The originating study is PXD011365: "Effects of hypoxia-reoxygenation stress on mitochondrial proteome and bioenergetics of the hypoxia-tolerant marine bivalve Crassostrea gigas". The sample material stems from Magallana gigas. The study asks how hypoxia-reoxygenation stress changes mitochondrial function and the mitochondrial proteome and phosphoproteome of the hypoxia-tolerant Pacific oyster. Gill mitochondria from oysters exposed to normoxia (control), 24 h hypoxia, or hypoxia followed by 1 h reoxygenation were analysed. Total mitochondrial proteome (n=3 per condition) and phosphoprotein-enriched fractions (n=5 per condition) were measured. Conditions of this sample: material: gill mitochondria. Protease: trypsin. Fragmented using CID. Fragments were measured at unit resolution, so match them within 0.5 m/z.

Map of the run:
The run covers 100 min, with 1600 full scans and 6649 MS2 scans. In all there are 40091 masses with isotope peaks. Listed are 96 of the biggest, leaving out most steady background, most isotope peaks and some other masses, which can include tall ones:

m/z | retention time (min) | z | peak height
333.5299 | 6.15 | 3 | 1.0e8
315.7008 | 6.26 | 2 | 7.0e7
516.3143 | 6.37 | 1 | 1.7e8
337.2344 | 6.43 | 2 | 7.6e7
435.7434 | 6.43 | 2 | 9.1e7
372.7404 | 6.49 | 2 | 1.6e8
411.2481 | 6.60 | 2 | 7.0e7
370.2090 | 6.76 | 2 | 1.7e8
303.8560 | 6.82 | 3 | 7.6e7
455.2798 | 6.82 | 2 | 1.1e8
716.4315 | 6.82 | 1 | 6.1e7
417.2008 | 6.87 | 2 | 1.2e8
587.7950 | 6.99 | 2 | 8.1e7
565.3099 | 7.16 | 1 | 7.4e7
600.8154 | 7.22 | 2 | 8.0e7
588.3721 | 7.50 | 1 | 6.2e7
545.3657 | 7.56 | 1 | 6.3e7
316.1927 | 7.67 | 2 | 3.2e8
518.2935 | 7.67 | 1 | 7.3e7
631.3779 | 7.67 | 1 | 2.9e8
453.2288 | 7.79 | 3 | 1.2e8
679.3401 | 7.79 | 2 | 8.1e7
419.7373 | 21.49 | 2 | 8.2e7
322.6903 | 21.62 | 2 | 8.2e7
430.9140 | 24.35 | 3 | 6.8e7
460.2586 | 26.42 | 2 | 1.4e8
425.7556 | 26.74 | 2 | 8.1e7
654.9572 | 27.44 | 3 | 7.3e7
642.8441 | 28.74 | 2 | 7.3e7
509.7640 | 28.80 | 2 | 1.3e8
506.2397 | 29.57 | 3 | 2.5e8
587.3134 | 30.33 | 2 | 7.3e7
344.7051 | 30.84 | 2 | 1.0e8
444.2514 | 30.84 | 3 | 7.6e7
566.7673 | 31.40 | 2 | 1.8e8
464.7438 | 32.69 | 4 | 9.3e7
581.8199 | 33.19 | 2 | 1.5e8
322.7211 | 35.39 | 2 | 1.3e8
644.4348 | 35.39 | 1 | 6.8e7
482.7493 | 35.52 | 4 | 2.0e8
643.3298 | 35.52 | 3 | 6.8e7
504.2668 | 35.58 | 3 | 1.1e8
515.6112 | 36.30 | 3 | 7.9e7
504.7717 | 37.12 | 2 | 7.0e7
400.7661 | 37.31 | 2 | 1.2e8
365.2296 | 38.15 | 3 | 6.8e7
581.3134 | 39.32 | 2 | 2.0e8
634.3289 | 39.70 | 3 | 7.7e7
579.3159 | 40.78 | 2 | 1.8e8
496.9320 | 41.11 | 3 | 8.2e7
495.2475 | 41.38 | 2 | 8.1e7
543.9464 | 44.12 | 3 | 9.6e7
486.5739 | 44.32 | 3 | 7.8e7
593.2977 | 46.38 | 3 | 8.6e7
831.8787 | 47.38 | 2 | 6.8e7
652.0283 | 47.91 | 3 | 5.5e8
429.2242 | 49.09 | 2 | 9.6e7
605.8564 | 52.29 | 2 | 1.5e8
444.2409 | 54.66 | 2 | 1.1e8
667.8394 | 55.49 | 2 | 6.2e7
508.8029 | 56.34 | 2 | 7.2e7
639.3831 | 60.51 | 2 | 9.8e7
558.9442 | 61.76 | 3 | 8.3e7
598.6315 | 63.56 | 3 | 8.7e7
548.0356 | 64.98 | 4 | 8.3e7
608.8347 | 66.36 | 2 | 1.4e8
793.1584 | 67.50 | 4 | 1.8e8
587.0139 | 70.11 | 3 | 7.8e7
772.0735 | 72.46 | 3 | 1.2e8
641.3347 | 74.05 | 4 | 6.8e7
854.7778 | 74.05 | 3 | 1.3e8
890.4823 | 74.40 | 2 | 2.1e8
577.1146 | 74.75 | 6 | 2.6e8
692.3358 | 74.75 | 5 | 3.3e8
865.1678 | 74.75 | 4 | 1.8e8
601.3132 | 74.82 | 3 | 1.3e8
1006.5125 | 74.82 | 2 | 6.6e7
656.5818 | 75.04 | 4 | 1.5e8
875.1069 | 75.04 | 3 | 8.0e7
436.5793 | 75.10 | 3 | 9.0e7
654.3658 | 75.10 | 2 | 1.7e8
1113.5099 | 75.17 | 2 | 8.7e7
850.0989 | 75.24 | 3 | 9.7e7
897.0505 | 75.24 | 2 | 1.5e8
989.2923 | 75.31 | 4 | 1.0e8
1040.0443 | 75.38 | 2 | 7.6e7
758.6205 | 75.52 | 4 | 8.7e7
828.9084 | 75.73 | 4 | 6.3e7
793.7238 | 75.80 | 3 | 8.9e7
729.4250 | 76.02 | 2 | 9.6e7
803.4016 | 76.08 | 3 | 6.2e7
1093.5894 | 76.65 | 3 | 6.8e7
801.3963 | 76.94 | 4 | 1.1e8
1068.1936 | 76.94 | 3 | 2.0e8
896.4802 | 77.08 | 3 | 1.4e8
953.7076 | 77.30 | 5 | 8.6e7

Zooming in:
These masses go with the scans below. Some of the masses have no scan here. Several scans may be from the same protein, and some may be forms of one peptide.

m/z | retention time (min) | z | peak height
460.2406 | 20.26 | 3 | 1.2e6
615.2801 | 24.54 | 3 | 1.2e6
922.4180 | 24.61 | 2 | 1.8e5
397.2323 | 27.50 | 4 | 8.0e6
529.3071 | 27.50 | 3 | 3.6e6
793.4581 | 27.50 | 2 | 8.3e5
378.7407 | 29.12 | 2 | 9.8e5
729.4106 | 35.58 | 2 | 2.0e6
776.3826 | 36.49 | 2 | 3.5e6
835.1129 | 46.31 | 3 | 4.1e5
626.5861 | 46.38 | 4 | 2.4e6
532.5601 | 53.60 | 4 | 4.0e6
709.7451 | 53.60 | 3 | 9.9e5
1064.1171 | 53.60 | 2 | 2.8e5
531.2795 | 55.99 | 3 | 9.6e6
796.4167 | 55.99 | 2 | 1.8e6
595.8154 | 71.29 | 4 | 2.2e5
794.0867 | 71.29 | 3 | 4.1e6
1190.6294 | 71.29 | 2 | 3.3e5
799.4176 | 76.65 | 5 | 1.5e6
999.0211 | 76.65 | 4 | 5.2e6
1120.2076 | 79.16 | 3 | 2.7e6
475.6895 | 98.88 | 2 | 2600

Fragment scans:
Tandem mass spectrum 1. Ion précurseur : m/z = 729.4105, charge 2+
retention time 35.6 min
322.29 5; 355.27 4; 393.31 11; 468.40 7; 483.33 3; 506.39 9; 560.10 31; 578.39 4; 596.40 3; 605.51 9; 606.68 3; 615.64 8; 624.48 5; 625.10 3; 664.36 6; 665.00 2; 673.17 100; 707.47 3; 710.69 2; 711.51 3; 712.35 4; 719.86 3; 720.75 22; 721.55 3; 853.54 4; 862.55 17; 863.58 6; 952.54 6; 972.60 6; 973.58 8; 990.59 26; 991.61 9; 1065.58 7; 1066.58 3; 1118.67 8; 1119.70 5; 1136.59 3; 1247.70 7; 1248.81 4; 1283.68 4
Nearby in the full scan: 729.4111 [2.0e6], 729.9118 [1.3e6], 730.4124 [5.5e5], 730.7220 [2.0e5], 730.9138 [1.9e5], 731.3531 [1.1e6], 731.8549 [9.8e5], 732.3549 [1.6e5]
Fragment assignments: 393.31: y3, 468.40: b4, 506.39: y4, 560.10: y9^2, 578.39: b5-18, 596.40: b5, 605.51: y5, 606.68: y5 M+1, 615.64: y10-18^2, 624.48: y10^2, 673.17: y11^2, 707.47: b6-17, 720.75: p-18^2, 853.54: b7, 862.55: y7, 863.58: y7 M+1, 952.54: b8, 972.60: y8-18, 973.58: y8-17, 990.59: y8, 991.61: y8 M+1, 1065.58: b9, 1066.58: b9 M+1, 1118.67: y9, 1136.59: b10, 1247.70: y10, 1248.81: y10 M+1, 1283.68: b11
Plausible peptides:
1. IPEKQQEVIAFR 0.99
Source protein: Citrate synthase (A0A8W8MUL8, Magallana gigas)

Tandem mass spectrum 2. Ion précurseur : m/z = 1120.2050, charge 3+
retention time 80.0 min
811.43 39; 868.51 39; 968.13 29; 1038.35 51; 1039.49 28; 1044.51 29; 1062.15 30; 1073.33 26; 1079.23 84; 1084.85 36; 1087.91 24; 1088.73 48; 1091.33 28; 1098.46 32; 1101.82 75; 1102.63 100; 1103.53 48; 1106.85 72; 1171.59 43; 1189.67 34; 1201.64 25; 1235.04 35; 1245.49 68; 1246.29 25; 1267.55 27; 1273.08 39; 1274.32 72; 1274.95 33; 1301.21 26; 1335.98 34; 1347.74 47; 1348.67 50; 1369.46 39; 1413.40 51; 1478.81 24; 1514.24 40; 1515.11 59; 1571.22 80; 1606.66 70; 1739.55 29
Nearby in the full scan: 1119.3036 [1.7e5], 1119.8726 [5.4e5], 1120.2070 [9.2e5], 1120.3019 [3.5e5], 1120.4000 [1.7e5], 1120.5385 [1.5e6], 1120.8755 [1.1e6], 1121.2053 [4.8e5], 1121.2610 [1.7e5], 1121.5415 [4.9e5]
Fragment assignments: no ion series assigned
Plausible peptides: no reliable match

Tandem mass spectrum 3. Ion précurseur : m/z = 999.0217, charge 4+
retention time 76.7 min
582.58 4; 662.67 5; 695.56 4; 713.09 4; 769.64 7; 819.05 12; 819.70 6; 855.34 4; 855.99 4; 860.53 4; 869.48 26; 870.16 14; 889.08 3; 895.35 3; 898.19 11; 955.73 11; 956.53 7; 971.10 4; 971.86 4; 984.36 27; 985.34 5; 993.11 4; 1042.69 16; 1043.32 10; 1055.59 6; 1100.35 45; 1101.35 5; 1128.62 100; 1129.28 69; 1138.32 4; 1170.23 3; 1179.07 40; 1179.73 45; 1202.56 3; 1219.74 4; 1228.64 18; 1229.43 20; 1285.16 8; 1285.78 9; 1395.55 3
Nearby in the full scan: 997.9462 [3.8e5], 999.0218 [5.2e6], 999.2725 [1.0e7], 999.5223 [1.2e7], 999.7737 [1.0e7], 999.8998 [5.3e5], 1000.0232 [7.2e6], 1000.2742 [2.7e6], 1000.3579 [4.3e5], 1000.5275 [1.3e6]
Fragment assignments: 695.56: y17^3, 713.09: b13^2, 769.64: b14^2, 819.05: b15^2, 869.48: b16^2, 898.19: b17^2, 955.73: b18^2, 993.11: y16^2, 1042.69: y17^2, 1100.35: y18^2, 1128.62: y19^2, 1179.07: y20^2, 1219.74: y21-18^2, 1228.64: y21^2, 1285.16: y22^2
Plausible peptides:
1. GGKEPLPEGLFWLLVTGDVPTQQQVEAITREWNER 0.90
Source protein: Citrate synthase (A0A8W8MUL8, Magallana gigas)

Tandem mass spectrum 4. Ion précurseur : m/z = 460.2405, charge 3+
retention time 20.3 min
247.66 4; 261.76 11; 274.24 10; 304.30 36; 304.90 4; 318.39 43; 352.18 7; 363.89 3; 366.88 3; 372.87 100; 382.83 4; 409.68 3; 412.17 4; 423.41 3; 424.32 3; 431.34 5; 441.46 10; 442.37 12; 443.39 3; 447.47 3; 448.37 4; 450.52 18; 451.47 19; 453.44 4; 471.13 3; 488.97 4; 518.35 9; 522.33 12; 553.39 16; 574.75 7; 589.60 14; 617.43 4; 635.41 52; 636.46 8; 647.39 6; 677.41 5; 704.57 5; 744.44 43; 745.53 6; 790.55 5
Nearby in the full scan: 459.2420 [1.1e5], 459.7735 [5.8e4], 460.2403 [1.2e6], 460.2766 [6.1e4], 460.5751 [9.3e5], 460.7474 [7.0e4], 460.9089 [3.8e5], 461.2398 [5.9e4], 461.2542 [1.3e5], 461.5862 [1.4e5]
Fragment assignments: 261.76: b4^2, 274.24: y2, 318.39: b5^2, 366.88: b6^2, 372.87: y6^2, 423.41: b3, 431.34: b7^2, 488.97: b8^2, 518.35: y4, 522.33: b4, 553.39: b9^2, 617.43: b5-18, 635.41: b5, 636.46: b5 M+1, 647.39: y5, 744.44: y6, 745.53: y6 M+1
Plausible peptides:
1. HREVIPEDEVR 0.99
Source protein: Tryptophan--tRNA ligase (A0A8W8JMH0, Magallana gigas)

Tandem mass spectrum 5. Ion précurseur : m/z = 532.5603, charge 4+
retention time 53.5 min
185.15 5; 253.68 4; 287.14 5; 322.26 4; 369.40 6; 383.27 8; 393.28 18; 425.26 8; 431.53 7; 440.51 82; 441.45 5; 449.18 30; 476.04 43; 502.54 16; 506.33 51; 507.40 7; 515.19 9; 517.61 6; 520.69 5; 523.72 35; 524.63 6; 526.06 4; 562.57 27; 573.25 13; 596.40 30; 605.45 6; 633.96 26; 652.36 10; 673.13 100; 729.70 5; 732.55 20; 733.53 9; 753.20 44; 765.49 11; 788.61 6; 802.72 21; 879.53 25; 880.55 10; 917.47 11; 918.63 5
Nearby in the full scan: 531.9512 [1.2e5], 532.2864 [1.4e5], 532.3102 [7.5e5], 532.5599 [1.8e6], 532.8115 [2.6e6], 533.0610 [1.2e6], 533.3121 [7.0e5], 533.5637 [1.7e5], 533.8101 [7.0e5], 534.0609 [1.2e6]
Against scan 1, this peptide measures about 669.41 Da heavier. Recurring here: scan 1's y3, y4, y5 and y11^2.
Fragment assignments: 253.68: y4^2, 322.26: y2, 393.28: y3, 425.26: b4-18, 449.18: y11^3, 506.33: y4, 507.40: y4 M+1, 562.57: y14^3, 596.40: y15^3, 605.45: y5, 652.36: b6-18, 673.13: y11^2, 729.70: y12^2, 753.20: b13-18^2, 765.49: b7-18, 802.72: b14-18^2
Plausible peptides:
1. EVLTVKIPEKQQEVIAFR 0.99
Source protein: Citrate synthase (A0A8W8MUL8, Magallana gigas)

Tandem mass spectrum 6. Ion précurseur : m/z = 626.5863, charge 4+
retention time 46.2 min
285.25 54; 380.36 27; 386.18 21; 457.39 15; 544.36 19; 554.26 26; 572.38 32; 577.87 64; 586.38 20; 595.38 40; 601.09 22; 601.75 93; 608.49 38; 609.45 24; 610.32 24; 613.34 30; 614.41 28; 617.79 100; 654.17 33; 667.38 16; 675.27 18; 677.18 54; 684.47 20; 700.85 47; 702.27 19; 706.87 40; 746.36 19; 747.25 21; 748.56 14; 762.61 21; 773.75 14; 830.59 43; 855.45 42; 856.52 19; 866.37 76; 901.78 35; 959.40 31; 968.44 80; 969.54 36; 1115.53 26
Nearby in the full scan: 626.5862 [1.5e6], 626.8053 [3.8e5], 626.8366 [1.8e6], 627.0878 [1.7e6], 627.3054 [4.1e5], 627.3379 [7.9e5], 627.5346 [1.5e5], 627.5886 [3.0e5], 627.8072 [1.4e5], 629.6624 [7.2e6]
Fragment assignments: 386.18: y4, 457.39: y5, 544.36: y6, 554.26: b16^3, 577.87: y14^2 or b17^3, 601.75: b18^3, 613.34: y15^2 or y7-18, 675.27: b12^2, 684.47: y8-18, 702.27: y8, 706.87: b22^3, 746.36: b6 or b14^2, 830.59: b16^2, 866.37: b17^2, 901.78: b18^2
Plausible peptides:
1. EYLKDPSKFAVAAAPAAAASSAPAAK 0.90
Source protein: 60S acidic ribosomal protein P0 (CGI_10010682, K1QWX2, Magallana gigas)

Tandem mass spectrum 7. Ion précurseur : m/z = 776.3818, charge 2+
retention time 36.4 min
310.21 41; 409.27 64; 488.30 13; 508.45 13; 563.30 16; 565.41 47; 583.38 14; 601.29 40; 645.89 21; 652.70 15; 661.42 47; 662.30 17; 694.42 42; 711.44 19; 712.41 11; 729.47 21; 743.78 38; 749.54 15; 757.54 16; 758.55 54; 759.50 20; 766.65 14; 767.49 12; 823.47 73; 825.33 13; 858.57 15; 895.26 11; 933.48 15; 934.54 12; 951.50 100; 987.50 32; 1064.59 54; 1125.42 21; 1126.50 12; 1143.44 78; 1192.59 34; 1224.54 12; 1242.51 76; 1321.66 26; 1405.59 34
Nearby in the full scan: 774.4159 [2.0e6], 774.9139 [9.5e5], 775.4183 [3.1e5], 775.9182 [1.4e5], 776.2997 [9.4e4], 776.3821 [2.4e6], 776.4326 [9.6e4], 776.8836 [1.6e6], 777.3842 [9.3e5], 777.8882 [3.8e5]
Fragment assignments: 310.21: y2, 409.27: y3, 488.30: b4, 508.45: y4, 565.41: y5, 583.38: b5-18, 601.29: b5, 661.42: y11^2, 694.42: y6, 711.44: b6-18, 712.41: b6-18 M+1, 729.47: b6, 823.47: y7, 933.48: y8-18, 951.50: y8, 987.50: b8, 1064.59: y9, 1143.44: b10, 1192.59: y10, 1224.54: b11-18, 1242.51: b11, 1321.66: y11, 1405.59: b12
Plausible peptides:
1. TEEQLQEEGVVYK 0.99
Source protein: Dihydrolipoyl dehydrogenase (A0A8W8LVQ0, Magallana gigas)

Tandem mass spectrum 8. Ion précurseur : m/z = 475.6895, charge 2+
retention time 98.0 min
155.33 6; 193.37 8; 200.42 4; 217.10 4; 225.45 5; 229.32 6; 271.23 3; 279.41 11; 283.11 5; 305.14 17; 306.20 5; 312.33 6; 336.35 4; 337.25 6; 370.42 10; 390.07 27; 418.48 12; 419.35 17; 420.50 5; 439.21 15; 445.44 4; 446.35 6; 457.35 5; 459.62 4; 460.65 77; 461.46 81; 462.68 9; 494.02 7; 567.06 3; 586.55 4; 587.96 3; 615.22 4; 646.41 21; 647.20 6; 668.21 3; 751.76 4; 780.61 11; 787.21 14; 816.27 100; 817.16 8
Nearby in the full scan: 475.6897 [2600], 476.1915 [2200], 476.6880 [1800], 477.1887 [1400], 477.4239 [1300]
Fragment assignments: no ion series assigned
Plausible peptides: unassigned

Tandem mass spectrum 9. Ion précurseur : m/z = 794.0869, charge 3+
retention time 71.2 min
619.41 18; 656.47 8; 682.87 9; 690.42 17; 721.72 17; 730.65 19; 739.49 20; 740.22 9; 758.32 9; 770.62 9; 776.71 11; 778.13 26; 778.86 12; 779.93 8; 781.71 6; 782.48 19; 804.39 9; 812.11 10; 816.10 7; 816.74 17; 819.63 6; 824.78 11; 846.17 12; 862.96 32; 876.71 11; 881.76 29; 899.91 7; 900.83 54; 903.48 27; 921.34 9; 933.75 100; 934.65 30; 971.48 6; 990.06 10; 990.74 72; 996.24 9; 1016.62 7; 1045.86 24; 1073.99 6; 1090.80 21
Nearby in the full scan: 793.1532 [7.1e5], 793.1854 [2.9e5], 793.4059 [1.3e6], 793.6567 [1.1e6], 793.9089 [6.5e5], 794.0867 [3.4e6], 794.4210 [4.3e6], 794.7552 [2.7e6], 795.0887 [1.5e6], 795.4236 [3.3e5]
Fragment assignments: 619.41: y6, 682.87: b12^2, 690.42: y7, 730.65: y14^2 or b13-18^2, 739.49: b13^2, 758.32: b7, 804.39: y8, 812.11: y15^2, 846.17: b15^2, 876.71: y16^2, 881.76: b16^2, 903.48: y9, 921.34: b8, 933.75: y17^2, 990.74: y18^2, 996.24: b18^2, 1016.62: y10, 1045.86: b19^2, 1073.99: b20^2, 1090.80: y20^2
Plausible peptides:
1. ISSLLDEYPKAFIVNADNVGSK 0.99
Source protein: 60S acidic ribosomal protein P0 (CGI_10010682, K1QWX2, Magallana gigas)

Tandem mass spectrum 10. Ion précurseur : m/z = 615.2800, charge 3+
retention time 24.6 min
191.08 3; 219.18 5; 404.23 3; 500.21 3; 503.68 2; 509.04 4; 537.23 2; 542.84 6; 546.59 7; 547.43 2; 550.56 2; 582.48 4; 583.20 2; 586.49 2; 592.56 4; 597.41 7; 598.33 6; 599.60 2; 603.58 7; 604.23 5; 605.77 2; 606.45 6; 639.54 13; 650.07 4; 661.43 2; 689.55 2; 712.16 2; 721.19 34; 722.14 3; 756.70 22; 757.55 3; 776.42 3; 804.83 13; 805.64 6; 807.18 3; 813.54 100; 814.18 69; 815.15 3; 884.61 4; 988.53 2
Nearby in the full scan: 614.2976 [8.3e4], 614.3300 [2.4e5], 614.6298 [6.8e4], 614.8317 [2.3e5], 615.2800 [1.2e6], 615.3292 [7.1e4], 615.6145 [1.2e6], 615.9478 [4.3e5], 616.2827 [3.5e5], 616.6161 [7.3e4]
Fragment assignments: 191.08: a2, 219.18: b2, 404.23: b4, 542.84: y15^3, 582.48: y11^2, 586.49: y16^3, 592.56: b11^2, 639.54: y12^2, 650.07: b12^2, 661.43: y6, 721.19: y13^2, 756.70: y14^2, 776.42: y7, 804.83: y15-18^2 or y15-17^2, 807.18: b15^2, 813.54: y15^2
Plausible peptides:
1. SMNAYNASTKDDSNIGR 0.99
Source protein: Uncharacterized protein (A0A8W8J2V0, Magallana gigas)

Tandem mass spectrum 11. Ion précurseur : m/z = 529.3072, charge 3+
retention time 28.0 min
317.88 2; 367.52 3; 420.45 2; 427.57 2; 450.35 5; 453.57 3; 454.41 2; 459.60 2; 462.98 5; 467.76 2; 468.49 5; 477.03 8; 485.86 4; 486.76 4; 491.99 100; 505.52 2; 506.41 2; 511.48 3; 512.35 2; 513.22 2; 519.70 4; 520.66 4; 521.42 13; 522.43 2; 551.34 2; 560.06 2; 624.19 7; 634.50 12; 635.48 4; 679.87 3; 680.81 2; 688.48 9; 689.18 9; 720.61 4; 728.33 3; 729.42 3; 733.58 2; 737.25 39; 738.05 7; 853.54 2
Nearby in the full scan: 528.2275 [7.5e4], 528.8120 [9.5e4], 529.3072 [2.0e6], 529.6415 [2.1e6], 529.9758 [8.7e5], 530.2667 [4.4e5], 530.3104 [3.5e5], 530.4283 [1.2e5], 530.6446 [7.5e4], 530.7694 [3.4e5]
Against scan 1, the neutral mass is about 128.09 Da heavier. Recurring here: that scan's b7. Moved by the same mass, divided by the ion's charge: scan 1's y3 to 521.42 (y4 here), y4 to 634.50 (y5 here), y5 to 733.58 (y6 here), y9^2 to 624.19 (y10^2 here), y10^2 to 688.48 (y11^2 here).
Fragment assignments: 367.52: y6^2, 477.03: b8^2, 491.99: y12^3, 521.42: y4, 522.43: y4 M+1, 624.19: y10^2, 634.50: y5, 635.48: y5 M+1, 688.48: y11^2, 720.61: b12^2, 733.58: y6, 737.25: y12^2, 853.54: b7
Plausible peptides:
1. IPEKQQEVIAFRK 0.99
Source protein: Citrate synthase (A0A8W8MUL8, Magallana gigas)

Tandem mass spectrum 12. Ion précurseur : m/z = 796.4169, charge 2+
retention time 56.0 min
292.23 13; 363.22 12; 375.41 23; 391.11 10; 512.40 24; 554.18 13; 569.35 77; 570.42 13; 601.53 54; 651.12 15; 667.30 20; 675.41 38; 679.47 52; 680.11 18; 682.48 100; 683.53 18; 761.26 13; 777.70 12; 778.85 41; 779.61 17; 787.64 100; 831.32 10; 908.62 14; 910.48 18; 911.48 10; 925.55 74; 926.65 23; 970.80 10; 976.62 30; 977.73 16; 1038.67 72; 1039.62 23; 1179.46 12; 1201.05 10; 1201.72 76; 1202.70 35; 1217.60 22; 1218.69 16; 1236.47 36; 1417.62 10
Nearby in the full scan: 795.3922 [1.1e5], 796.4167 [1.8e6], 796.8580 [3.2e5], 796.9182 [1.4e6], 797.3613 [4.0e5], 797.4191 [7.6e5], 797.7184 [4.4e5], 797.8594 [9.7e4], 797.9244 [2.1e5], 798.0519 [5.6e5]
Fragment assignments: 292.23: b3, 363.22: a4, 375.41: y3, 512.40: y4, 554.18: b5, 569.35: y5, 570.42: y5 M+1, 601.53: y10^2, 651.12: y11^2, 667.30: b6, 679.47: y12^2, 682.48: y6, 683.53: y6 M+1, 761.26: y13^2, 787.64: p-18^2, 910.48: b8, 911.48: b8 M+1, 925.55: y8, 926.65: y8 M+1, 1038.67: y9, 1039.62: y9 M+1, 1201.72: y10, 1202.70: y10 M+1, 1217.60: b11, 1218.69: b11 M+1
Plausible peptides:
1. AYGVYLQDLGHSLR 0.99
Source protein: Thioredoxin peroxidase (CGI_10024227, K1QLH0, Magallana gigas)

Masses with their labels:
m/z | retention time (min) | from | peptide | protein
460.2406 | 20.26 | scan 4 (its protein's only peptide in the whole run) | HREVIPEDEVR | Tryptophan--tRNA ligase (A0A8W8JMH0) (rests on one peptide)
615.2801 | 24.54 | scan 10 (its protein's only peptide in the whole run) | SMNAYNASTKDDSNIGR | Uncharacterized protein (A0A8W8J2V0) (rests on one peptide)
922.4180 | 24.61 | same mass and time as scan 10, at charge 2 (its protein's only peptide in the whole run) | SMNAYNASTKDDSNIGR | Uncharacterized protein (A0A8W8J2V0) (rests on one peptide)
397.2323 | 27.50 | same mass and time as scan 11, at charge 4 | IPEKQQEVIAFRK | Citrate synthase (A0A8W8MUL8)
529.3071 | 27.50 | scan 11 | IPEKQQEVIAFRK | Citrate synthase (A0A8W8MUL8)
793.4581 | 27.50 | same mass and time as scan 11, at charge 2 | IPEKQQEVIAFRK | Citrate synthase (A0A8W8MUL8)
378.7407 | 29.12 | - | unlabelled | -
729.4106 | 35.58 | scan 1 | IPEKQQEVIAFR | Citrate synthase (A0A8W8MUL8)
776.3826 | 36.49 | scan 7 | TEEQLQEEGVVYK | Dihydrolipoyl dehydrogenase (A0A8W8LVQ0)
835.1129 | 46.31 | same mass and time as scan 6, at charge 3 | EYLKDPSKFAVAAAPAAAASSAPAAK | 60S acidic ribosomal protein P0 (K1QWX2)
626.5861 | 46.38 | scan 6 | EYLKDPSKFAVAAAPAAAASSAPAAK | 60S acidic ribosomal protein P0 (K1QWX2)
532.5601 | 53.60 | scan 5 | EVLTVKIPEKQQEVIAFR | Citrate synthase (A0A8W8MUL8)
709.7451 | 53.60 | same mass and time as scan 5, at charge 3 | EVLTVKIPEKQQEVIAFR | Citrate synthase (A0A8W8MUL8)
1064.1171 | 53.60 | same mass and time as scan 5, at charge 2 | EVLTVKIPEKQQEVIAFR | Citrate synthase (A0A8W8MUL8)
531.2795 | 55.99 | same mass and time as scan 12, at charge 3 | AYGVYLQDLGHSLR | Thioredoxin peroxidase (K1QLH0)
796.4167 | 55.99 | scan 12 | AYGVYLQDLGHSLR | Thioredoxin peroxidase (K1QLH0)
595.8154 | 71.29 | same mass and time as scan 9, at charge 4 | ISSLLDEYPKAFIVNADNVGSK | 60S acidic ribosomal protein P0 (K1QWX2)
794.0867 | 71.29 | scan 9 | ISSLLDEYPKAFIVNADNVGSK | 60S acidic ribosomal protein P0 (K1QWX2)
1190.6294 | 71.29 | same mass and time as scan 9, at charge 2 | ISSLLDEYPKAFIVNADNVGSK | 60S acidic ribosomal protein P0 (K1QWX2)
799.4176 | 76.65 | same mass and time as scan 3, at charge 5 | GGKEPLPEGLFWLLVTGDVPTQQQVEAITREWNER | Citrate synthase (A0A8W8MUL8)
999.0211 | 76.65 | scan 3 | GGKEPLPEGLFWLLVTGDVPTQQQVEAITREWNER | Citrate synthase (A0A8W8MUL8)
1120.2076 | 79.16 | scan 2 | unlabelled | -
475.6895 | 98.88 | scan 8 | unlabelled | -

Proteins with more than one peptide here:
- Scans 1, 3, 5 and 11: 4 peptides of Citrate synthase (A0A8W8MUL8, Magallana gigas). These scans cover residues 35-53 and 110-144 of its 466 residues.
- Scans 6 and 9: 2 peptides of 60S acidic ribosomal protein P0 (CGI_10010682, K1QWX2, Magallana gigas). These scans cover residues 17-38 and 267-292 of its 314 residues.